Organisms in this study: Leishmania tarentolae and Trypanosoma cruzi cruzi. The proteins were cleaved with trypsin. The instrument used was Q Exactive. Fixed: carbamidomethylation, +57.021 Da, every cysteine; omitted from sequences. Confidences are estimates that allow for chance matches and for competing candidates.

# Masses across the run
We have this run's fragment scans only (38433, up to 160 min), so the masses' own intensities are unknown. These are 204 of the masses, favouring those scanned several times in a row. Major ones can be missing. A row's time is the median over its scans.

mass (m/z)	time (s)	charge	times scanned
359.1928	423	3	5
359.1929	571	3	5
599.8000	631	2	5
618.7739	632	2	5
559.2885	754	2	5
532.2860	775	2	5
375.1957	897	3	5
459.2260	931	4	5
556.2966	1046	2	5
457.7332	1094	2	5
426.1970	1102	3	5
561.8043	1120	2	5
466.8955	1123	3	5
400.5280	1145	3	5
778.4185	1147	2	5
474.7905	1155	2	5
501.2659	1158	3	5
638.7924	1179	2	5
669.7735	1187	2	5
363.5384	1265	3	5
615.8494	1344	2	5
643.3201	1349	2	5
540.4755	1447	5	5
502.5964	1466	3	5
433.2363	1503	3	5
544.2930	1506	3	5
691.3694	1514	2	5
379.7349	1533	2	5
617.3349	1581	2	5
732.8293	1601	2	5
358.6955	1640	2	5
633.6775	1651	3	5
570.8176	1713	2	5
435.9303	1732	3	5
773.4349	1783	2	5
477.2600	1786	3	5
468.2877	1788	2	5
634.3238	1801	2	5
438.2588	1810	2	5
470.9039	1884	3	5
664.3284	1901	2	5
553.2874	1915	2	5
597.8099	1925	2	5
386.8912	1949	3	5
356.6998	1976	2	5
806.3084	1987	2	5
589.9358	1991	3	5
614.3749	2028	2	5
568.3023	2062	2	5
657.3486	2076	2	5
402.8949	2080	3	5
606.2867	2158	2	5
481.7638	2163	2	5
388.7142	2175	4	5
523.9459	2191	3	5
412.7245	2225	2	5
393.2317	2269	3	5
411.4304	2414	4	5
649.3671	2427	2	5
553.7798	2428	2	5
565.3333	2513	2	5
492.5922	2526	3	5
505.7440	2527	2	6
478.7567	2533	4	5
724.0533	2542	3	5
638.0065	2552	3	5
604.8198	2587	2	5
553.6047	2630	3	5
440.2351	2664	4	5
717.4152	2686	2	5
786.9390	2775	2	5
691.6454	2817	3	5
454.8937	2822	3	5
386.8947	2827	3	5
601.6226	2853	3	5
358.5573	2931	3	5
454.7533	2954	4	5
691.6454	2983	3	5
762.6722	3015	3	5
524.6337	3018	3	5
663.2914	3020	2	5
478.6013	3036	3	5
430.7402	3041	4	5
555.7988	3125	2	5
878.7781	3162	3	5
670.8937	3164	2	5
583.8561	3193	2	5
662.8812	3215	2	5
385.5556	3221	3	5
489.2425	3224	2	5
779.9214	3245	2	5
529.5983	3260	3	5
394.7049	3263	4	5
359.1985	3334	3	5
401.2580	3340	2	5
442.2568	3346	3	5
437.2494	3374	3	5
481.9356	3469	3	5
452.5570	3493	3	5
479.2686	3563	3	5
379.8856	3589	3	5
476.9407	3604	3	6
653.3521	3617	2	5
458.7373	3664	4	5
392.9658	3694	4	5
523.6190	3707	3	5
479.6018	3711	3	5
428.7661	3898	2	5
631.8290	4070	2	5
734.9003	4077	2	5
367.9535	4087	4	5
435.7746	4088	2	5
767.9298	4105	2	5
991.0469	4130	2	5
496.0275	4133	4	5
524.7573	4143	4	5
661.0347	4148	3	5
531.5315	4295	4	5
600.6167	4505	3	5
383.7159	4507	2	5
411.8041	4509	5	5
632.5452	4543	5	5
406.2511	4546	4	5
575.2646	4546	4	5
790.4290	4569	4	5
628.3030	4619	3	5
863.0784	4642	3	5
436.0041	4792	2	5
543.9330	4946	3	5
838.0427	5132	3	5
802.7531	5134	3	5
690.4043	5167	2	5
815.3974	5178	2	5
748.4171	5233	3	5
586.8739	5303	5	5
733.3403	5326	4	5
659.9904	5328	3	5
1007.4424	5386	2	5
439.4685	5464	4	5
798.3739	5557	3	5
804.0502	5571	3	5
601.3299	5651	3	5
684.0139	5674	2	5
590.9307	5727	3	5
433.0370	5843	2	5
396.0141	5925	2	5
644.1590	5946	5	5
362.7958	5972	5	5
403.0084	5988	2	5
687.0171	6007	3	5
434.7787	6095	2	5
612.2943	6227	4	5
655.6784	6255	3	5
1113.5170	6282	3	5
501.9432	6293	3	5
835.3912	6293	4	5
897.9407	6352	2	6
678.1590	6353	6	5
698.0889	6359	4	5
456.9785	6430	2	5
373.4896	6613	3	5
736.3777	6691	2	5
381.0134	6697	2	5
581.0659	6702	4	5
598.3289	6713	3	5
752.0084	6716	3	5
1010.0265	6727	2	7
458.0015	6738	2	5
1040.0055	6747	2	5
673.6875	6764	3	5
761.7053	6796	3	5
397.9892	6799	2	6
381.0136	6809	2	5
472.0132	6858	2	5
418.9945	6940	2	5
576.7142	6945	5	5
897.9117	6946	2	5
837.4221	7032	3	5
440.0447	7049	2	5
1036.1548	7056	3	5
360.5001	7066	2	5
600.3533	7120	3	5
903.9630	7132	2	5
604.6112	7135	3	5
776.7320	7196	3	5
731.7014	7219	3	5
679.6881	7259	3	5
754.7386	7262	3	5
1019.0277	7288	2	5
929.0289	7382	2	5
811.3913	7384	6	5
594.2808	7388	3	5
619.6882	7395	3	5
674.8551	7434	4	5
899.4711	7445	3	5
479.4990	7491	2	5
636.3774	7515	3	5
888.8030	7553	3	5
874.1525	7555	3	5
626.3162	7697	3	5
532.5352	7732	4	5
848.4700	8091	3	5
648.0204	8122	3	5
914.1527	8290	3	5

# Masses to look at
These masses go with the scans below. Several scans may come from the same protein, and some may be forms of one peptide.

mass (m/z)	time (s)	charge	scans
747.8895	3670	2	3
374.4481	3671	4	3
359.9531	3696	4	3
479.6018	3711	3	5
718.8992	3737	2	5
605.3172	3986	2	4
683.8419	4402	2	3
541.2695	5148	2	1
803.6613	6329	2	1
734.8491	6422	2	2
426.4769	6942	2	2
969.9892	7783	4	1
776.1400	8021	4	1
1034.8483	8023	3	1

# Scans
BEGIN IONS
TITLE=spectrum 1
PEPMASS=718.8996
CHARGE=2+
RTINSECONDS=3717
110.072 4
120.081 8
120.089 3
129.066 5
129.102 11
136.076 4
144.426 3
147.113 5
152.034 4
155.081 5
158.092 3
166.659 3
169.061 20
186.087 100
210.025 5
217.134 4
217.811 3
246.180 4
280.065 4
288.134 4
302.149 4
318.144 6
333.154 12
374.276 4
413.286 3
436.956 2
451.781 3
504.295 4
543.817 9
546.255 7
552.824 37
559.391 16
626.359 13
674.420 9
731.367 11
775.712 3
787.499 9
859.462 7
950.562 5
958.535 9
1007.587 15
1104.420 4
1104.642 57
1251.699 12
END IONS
Sequences that fit: {"GQFPGYLDGKKVK": 0.99}
Protein: Ribosomal protein S9 (C4B63_16g106, A0A2V2VLI4, Trypanosoma cruzi)
Ions assigned: 120.081 [F immonium]; 129.102 [y(1)-H2O]; 136.076 [Y immonium]; 147.113 [y(1)]; 155.081 [int(PG)]; 158.092 [a(2)]; 169.061 [b(2)-NH3]; 186.087 [b(2)]; 246.180 [y(2)]; 302.149 [int(FPG)]; 318.144 [int(PGY)]; 333.154 [b(3)]; 374.276 [y(3)]; 413.286 [int(GKKV)]; 504.295 [y(9)^2]; 543.817 [y(10)-H2O^2]; 546.255 [int(PGYLD)]; 552.824 [y(10)^2]; 559.391 [y(5)]; 626.359 [y(11)^2]; 674.420 [y(6)]; 787.499 [y(7)]; 950.562 [y(8)]; 1007.587 [y(9)]; 1104.642 [y(10)]; 1251.699 [y(11)]

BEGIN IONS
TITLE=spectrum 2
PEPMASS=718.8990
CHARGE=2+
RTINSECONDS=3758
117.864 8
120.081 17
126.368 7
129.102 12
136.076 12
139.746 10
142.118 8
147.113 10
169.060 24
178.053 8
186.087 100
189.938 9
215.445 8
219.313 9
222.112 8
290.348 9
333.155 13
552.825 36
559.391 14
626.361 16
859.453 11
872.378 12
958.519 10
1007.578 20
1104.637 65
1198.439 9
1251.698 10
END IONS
Same precursor as scan 1. Recurring here: scan 1's b(3), y(1), y(5), y(9), y(10), y(10)^2, y(11) and y(11)^2.
Sequences that fit: {"GQFPGYLDGKKVK": 0.90}
Protein: Ribosomal protein S9 (C4B63_16g106, A0A2V2VLI4, Trypanosoma cruzi)
Ions assigned: 120.081 [F immonium]; 129.102 [y(1)-H2O]; 136.076 [Y immonium]; 147.113 [y(1)]; 169.060 [b(2)-NH3]; 186.087 [b(2)]; 333.155 [b(3)]; 552.825 [y(10)^2]; 559.391 [y(5)]; 626.361 [y(11)^2]; 1007.578 [y(9)]; 1104.637 [y(10)]; 1251.698 [y(11)]

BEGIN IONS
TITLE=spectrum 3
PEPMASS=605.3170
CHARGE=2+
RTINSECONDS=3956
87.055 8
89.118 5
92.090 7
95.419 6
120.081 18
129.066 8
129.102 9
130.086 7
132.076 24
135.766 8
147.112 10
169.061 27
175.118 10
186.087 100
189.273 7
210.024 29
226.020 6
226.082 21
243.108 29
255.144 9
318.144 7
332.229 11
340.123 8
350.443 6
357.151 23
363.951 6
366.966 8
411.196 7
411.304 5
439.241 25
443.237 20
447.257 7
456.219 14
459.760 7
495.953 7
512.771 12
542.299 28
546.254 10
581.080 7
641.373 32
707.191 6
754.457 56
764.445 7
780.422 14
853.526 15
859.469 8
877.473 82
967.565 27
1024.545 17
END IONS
Relative to scan 2, the neutral mass is about 227.16 Da lighter. Shared peaks include that scan's b(2) and y(1). Shifted by that mass, divided by the ion's charge: scan 2's y(5) to 332.229 (y(3) here), y(9) to 780.422 (y(7) here), y(10) to 877.473 (y(8) here), y(10)^2 to 439.241 (y(8)^2 here), y(11) to 1024.545 (y(9) here).
Sequences that fit: {"GQFPGYLDGKK": 0.99}
Protein: Ribosomal protein S9 (C4B63_16g106, A0A2V2VLI4, Trypanosoma cruzi)
Ions assigned: 120.081 [F immonium]; 129.102 [y(1)-H2O]; 130.086 [y(1)-NH3]; 147.112 [y(1)]; 169.061 [b(2)-NH3]; 186.087 [b(2)]; 318.144 [int(PGY)]; 332.229 [y(3)]; 439.241 [y(8)^2]; 447.257 [y(4)]; 512.771 [y(9)^2]; 546.254 [int(PGYLD)]; 780.422 [y(7)]; 859.469 [y(8)-H2O]; 877.473 [y(8)]; 1024.545 [y(9)]
Probably mixed in: NQNVLVVGNPR [z=2] - 175.118 [y(1)]; 243.108 [b(2)]; 357.151 [b(3)]; 443.237 [y(4)]; 456.219 [b(4)]; 542.299 [y(5)]; 641.373 [y(6)]; 754.457 [y(7)]; 853.526 [y(8)]; 967.565 [y(9)]

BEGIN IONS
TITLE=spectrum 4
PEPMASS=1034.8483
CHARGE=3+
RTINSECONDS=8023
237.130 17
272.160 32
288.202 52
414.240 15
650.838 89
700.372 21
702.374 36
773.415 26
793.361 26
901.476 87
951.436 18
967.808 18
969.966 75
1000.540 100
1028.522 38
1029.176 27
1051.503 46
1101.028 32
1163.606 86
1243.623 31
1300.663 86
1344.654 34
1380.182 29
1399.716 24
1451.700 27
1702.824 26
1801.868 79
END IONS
Sequences that fit: {"SLAAASDAGMGDRDIATVVHYVQAGEVELR isolated at M+1": 0.90}
Protein: Dehydrogenase-like protein (C3747_93g108, A0A2V2WKI5, Trypanosoma cruzi)
Ions assigned: 272.160 [b(3)]; 288.202 [y(2)]; 414.240 [b(5)]; 650.838 [y(11)^2]; 700.372 [y(12)^2]; 702.374 [y(6)]; 773.415 [y(7)]; 793.361 [b(17)-H2O^2]; 901.476 [y(8)]; 967.808 [y(28)^3]; 969.966 [b(20)^2]; 1000.540 [y(9)]; 1028.522 [precursor-H2O^3]; 1051.503 [b(21)^2]; 1101.028 [b(22)^2]; 1163.606 [y(10)]; 1243.623 [y(23)^2]; 1300.663 [y(11)]; 1344.654 [y(25)^2]; 1380.182 [y(26)^2]; 1399.716 [y(12)]; 1702.824 [b(18)]; 1801.868 [b(19)]

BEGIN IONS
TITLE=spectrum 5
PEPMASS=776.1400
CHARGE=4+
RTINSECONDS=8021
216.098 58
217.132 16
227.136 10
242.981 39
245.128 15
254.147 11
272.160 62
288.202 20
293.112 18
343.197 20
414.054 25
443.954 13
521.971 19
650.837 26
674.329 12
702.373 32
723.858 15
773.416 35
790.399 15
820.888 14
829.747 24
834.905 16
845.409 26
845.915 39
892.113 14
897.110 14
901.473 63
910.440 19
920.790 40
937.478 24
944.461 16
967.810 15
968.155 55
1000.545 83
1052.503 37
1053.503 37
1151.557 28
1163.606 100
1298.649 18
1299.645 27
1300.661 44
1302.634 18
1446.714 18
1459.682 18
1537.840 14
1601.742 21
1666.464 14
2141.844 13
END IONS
Sequences that fit: {"SLAAASDAGMGDRDIATVVHYVQAGEVELR": 0.90}
Protein: Dehydrogenase-like protein (C3747_93g108, A0A2V2WKI5, Trypanosoma cruzi)
Ions assigned: 254.147 [b(3)-H2O]; 272.160 [b(3)]; 288.202 [y(2)]; 343.197 [b(4)]; 650.837 [y(11)^2]; 702.373 [y(6)]; 773.416 [y(7)]; 901.473 [y(8)]; 967.810 [y(28)^3]; 1000.545 [y(9)]; 1163.606 [y(10)]; 1300.661 [y(11)]

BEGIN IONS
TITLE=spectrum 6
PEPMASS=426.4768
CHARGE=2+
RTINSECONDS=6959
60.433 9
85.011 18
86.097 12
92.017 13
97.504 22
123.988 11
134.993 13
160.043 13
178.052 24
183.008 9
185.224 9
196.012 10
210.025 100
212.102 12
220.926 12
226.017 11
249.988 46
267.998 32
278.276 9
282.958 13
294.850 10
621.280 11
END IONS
Sequences that fit: no confident match

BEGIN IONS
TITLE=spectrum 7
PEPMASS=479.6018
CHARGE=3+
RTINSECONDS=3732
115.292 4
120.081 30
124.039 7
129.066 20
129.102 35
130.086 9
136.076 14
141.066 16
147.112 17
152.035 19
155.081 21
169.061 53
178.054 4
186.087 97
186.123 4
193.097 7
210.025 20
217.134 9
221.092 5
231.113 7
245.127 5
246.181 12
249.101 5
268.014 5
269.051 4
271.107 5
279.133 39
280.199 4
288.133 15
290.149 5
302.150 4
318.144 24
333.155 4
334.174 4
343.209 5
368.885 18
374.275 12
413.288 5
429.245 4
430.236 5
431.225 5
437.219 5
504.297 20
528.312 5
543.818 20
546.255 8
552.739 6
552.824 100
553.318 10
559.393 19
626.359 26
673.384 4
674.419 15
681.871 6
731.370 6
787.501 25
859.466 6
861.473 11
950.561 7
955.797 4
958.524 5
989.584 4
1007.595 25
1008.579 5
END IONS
Same neutral mass as scan 2, in a different charge state and at about the same time. Recurring here: that scan's b(2), b(3), y(1), y(5), y(9), y(10)^2 and y(11)^2.
Sequences that fit: {"GQFPGYLDGKKVK": 0.99}
Protein: Ribosomal protein S9 (C4B63_16g106, A0A2V2VLI4, Trypanosoma cruzi)
Ions assigned: 120.081 [F immonium]; 129.102 [y(1)-H2O]; 130.086 [y(1)-NH3]; 136.076 [Y immonium]; 147.112 [y(1)]; 155.081 [int(PG)]; 169.061 [b(2)-NH3]; 186.087 [b(2)]; 186.123 [int(GK)]; 193.097 [int(GY-CO)]; 217.134 [int(FP-CO)]; 221.092 [int(GY)]; 245.127 [int(FP)]; 246.181 [y(2)]; 280.199 [y(5)^2]; 302.150 [int(FPG)]; 318.144 [int(PGY)]; 333.155 [b(3)]; 334.174 [int(GYL)]; 368.885 [y(10)^3]; 374.275 [y(3)]; 413.288 [int(GKKV)]; 429.245 [int(DGKK)]; 431.225 [int(PGYL)]; 504.297 [y(9)^2]; 543.818 [y(10)-H2O^2]; 546.255 [int(PGYLD)]; 552.824 [y(10)^2]; 559.393 [y(5)]; 626.359 [y(11)^2]; 674.419 [y(6)]; 681.871 [y(12)-NH3^2]; 787.501 [y(7)]; 950.561 [y(8)]; 989.584 [y(9)-H2O]; 1007.595 [y(9)]

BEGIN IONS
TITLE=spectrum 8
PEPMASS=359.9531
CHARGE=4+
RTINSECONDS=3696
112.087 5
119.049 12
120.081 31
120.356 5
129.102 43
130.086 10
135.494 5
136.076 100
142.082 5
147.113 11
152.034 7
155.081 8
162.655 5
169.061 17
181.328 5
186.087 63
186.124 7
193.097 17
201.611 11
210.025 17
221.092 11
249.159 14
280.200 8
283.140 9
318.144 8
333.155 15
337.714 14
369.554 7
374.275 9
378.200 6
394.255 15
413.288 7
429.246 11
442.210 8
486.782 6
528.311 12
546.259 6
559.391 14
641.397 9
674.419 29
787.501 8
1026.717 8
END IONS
The same neutral mass as scan 2, in a different charge state. Shared peaks include that scan's b(2), b(3), y(1) and y(5).
Sequences that fit: {"GQFPGYLDGKKVK": 0.99}
Protein: Ribosomal protein S9 (C4B63_16g106, A0A2V2VLI4, Trypanosoma cruzi)
Ions assigned: 120.081 [F immonium]; 129.102 [y(1)-H2O]; 130.086 [y(1)-NH3]; 136.076 [Y immonium]; 147.113 [y(1)]; 155.081 [int(PG)]; 169.061 [b(2)-NH3]; 186.087 [b(2)]; 186.124 [int(GK)]; 193.097 [int(GY-CO)]; 221.092 [int(GY)]; 280.200 [y(5)^2]; 318.144 [int(PGY)]; 333.155 [b(3)]; 337.714 [y(6)^2]; 374.275 [y(3)]; 394.255 [y(7)^2]; 413.288 [int(GKKV)]; 429.246 [int(DGKK)]; 546.259 [int(PGYLD)]; 559.391 [y(5)]; 674.419 [y(6)]; 787.501 [y(7)]

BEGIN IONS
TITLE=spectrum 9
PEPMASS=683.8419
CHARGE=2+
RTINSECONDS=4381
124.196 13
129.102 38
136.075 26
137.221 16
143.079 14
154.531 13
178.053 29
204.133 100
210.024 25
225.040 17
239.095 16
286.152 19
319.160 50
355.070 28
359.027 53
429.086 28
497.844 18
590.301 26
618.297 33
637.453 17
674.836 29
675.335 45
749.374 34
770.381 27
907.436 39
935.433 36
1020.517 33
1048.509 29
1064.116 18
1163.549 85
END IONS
Sequences that fit: {"ERGQFPGYLDGK": 0.90}
Protein: Ribosomal protein S9 (C4B63_16g106, A0A2V2VLI4, Trypanosoma cruzi)
Ions assigned: 129.102 [y(1)-H2O]; 136.075 [Y immonium]; 204.133 [y(2)]; 286.152 [b(2)]; 319.160 [y(3)]; 590.301 [a(5)]; 618.297 [b(5)]; 674.836 [precursor-H2O^2]; 675.335 [precursor-NH3^2]; 749.374 [y(7)]; 907.436 [a(8)]; 935.433 [b(8)]; 1020.517 [a(9)]; 1048.509 [b(9)]; 1163.549 [b(10)]

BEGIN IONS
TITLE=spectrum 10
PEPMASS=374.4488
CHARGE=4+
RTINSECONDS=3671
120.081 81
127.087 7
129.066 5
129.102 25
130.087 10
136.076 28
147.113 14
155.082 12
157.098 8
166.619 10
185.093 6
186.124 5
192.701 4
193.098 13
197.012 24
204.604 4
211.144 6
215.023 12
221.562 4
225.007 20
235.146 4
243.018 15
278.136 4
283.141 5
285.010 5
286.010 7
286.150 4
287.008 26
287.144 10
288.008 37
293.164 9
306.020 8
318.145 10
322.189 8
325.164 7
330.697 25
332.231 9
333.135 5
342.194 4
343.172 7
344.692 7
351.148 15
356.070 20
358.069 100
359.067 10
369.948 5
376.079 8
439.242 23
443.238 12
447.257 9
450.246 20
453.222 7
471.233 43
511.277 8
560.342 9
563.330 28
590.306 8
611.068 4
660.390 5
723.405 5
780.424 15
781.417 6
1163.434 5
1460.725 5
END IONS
Against scan 9, this peptide measures about 128.10 Da heavier. Recurring here: that scan's b(2). Moved by the same mass: scan 9's y(2) to 332.231 (y(3) here), y(3) to 447.257 (y(4) here).
Sequences that fit: {"ERGQFPGYLDGKK": 0.99}
Protein: Ribosomal protein S9 (C4B63_16g106, A0A2V2VLI4, Trypanosoma cruzi)
Ions assigned: 120.081 [F immonium]; 129.102 [y(1)-H2O]; 130.087 [y(1)-NH3]; 136.076 [Y immonium]; 147.113 [y(1)]; 166.619 [y(3)^2]; 286.150 [b(2)]; 293.164 [y(8)^3]; 318.145 [int(PGY)]; 325.164 [b(3)-H2O]; 332.231 [y(3)]; 343.172 [b(3)]; 369.948 [precursor-H2O^4]; 439.242 [y(8)^2]; 443.238 [a(4)]; 447.257 [y(4)]; 453.222 [b(4)-H2O]; 471.233 [b(4)]; 560.342 [y(5)]; 723.405 [y(6)]; 780.424 [y(7)]

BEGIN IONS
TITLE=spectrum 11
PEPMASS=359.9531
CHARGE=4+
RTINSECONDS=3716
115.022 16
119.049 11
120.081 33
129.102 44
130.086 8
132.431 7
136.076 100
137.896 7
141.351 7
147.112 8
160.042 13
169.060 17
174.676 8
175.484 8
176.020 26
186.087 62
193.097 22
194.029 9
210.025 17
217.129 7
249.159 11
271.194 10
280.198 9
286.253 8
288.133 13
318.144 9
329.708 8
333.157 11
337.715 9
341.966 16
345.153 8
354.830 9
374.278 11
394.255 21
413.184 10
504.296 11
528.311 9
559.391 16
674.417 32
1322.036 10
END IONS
Same precursor as scan 8 and at about the same time. Shared peaks include that scan's b(3), y(1), y(3), y(5), y(5)^2, y(6), y(6)^2 and y(7)^2.
Sequences that fit: {"GQFPGYLDGKKVK": 0.99}
Protein: Ribosomal protein S9 (C4B63_16g106, A0A2V2VLI4, Trypanosoma cruzi)
Ions assigned: 120.081 [F immonium]; 129.102 [y(1)-H2O]; 130.086 [y(1)-NH3]; 136.076 [Y immonium]; 147.112 [y(1)]; 169.060 [b(2)-NH3]; 186.087 [b(2)]; 280.198 [y(5)^2]; 318.144 [int(PGY)]; 333.157 [b(3)]; 337.715 [y(6)^2]; 374.278 [y(3)]; 394.255 [y(7)^2]; 413.184 [b(4)-NH3]; 504.296 [y(9)^2]; 559.391 [y(5)]; 674.417 [y(6)]

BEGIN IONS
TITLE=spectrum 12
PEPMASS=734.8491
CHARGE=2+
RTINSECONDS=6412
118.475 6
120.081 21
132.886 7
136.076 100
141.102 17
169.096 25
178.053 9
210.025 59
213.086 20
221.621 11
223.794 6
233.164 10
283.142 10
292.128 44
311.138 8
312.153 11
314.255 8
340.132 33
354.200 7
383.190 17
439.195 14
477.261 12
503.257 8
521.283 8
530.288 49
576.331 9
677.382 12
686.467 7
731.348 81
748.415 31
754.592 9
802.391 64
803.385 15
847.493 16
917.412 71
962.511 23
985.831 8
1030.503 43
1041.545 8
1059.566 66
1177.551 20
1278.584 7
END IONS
Sequences that fit: {"GAYFLDAPMSGSPR": 0.90}
Protein: Dehydrogenase-like protein (C3747_93g108, A0A2V2WKI5, Trypanosoma cruzi)
Ions assigned: 120.081 [F immonium]; 136.076 [Y immonium]; 141.102 [int(AP-CO)]; 169.096 [int(AP)]; 283.142 [int(YF-CO)]; 292.128 [b(3)]; 311.138 [int(YF)]; 439.195 [b(4)]; 503.257 [y(5)]; 731.348 [y(7)]; 802.391 [y(8)]; 917.412 [y(9)]; 1030.503 [y(10)]; 1177.551 [y(11)]

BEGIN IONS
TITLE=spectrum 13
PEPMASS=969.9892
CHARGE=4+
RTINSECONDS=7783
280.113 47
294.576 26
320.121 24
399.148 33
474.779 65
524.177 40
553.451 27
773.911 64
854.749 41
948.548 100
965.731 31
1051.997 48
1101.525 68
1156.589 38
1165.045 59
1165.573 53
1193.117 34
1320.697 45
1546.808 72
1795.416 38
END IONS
Sequences that fit: no confident match

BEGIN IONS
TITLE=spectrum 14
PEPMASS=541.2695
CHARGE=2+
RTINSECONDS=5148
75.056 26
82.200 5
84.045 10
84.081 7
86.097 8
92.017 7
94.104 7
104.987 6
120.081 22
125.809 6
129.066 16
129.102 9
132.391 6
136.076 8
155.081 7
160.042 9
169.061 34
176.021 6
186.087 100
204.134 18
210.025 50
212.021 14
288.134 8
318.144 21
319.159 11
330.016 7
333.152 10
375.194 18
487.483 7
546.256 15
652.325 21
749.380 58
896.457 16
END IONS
Compared with scan 3, this peptide measures about 128.10 Da lighter. Shared peaks include that scan's b(2). Shifted by that mass, divided by the ion's charge: scan 3's y(3) to 204.134 (y(2) here), y(4) to 319.159 (y(3) here), y(7) to 652.325 (y(6) here), y(8) to 749.380 (y(7) here), y(8)^2 to 375.194 (y(7)^2 here).
Sequences that fit: {"GQFPGYLDGK": 0.99}
Protein: Ribosomal protein S9 (C4B63_16g106, A0A2V2VLI4, Trypanosoma cruzi)
Ions assigned: 84.045 [Q-NH3 immonium]; 84.081 [K-NH3 immonium]; 86.097 [L/I immonium]; 120.081 [F immonium]; 129.102 [y(1)-H2O]; 136.076 [Y immonium]; 155.081 [int(PG)]; 169.061 [b(2)-NH3]; 186.087 [b(2)]; 204.134 [y(2)]; 318.144 [int(PGY)]; 319.159 [y(3)]; 333.152 [b(3)]; 375.194 [y(7)^2]; 546.256 [int(PGYLD)]; 652.325 [y(6)]; 749.380 [y(7)]; 896.457 [y(8)]

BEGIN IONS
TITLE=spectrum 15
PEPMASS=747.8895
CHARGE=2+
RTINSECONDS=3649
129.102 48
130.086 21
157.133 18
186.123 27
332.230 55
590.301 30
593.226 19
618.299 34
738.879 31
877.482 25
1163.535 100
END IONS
Against scan 9, the neutral mass is about 128.10 Da heavier. Recurring here: that scan's b(5) and b(10). Shifted by that mass: scan 9's y(2) to 332.230 (y(3) here), y(7) to 877.482 (y(8) here).
Sequences that fit: {"ERGQFPGYLDGKK": 0.60}
Protein: Ribosomal protein S9 (C4B63_16g106, A0A2V2VLI4, Trypanosoma cruzi), if the peptide is right
Ions assigned: 129.102 [y(1)-H2O]; 130.086 [y(1)-NH3]; 186.123 [int(GK)]; 332.230 [y(3)]; 590.301 [a(5)]; 618.299 [b(5)]; 738.879 [precursor-H2O^2]; 877.482 [y(8)]; 1163.535 [b(10)]

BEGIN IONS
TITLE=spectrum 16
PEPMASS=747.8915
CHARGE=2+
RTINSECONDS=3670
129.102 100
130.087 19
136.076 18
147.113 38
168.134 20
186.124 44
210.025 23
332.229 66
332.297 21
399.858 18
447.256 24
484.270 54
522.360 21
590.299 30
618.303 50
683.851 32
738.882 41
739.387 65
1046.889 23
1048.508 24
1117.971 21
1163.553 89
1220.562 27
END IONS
Same neutral mass as scan 10, in a different charge state and at about the same time. The peaks in common include scan 10's y(1), y(3) and y(4).
Sequences that fit: {"ERGQFPGYLDGKK": 0.90}
Protein: Ribosomal protein S9 (C4B63_16g106, A0A2V2VLI4, Trypanosoma cruzi)
Ions assigned: 129.102 [y(1)-H2O]; 130.087 [y(1)-NH3]; 136.076 [Y immonium]; 147.113 [y(1)]; 186.124 [int(GK)]; 332.229 [y(3)]; 447.256 [y(4)]; 618.303 [b(5)]; 738.882 [precursor-H2O^2]; 739.387 [precursor-NH3^2]; 1048.508 [b(9)]; 1163.553 [b(10)]; 1220.562 [b(11)]

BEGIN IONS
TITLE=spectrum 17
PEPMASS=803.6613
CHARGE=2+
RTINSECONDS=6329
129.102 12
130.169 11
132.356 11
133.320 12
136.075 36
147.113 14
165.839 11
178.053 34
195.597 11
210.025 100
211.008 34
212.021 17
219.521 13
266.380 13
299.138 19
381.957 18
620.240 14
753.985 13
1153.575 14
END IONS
Sequences that fit: none found

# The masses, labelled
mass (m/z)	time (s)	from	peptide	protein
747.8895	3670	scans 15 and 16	ERGQFPGYLDGKK	Ribosomal protein S9 (A0A2V2VLI4)
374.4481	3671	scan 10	ERGQFPGYLDGKK	Ribosomal protein S9 (A0A2V2VLI4)
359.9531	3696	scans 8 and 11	GQFPGYLDGKKVK	Ribosomal protein S9 (A0A2V2VLI4)
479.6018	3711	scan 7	GQFPGYLDGKKVK	Ribosomal protein S9 (A0A2V2VLI4)
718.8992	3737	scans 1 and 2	GQFPGYLDGKKVK	Ribosomal protein S9 (A0A2V2VLI4)
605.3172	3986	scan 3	GQFPGYLDGKK	Ribosomal protein S9 (A0A2V2VLI4)
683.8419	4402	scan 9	ERGQFPGYLDGK	Ribosomal protein S9 (A0A2V2VLI4)
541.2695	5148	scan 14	GQFPGYLDGK	Ribosomal protein S9 (A0A2V2VLI4)
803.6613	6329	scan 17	not assigned	-
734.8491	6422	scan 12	GAYFLDAPMSGSPR	Dehydrogenase-like protein (A0A2V2WKI5)
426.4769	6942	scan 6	not assigned	-
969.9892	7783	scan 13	not assigned	-
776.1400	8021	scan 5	SLAAASDAGMGDRDIATVVHYVQAGEVELR	Dehydrogenase-like protein (A0A2V2WKI5)
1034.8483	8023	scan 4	SLAAASDAGMGDRDIATVVHYVQAGEVELR isolated at M+1	Dehydrogenase-like protein (A0A2V2WKI5)

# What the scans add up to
- Scans 1, 2, 3, 7, 8, 9, 10, 11, 14 and 16: 5 peptides of Ribosomal protein S9 (C4B63_16g106, A0A2V2VLI4, Trypanosoma cruzi). These scans cover residues 425-439 of its 445 residues. Scan 15 may belong here too.
- Scans 4, 5 and 12: 2 peptides of Dehydrogenase-like protein (C3747_93g108, A0A2V2WKI5, Trypanosoma cruzi). These scans cover residues 131-144 and 302-331 of its 372 residues.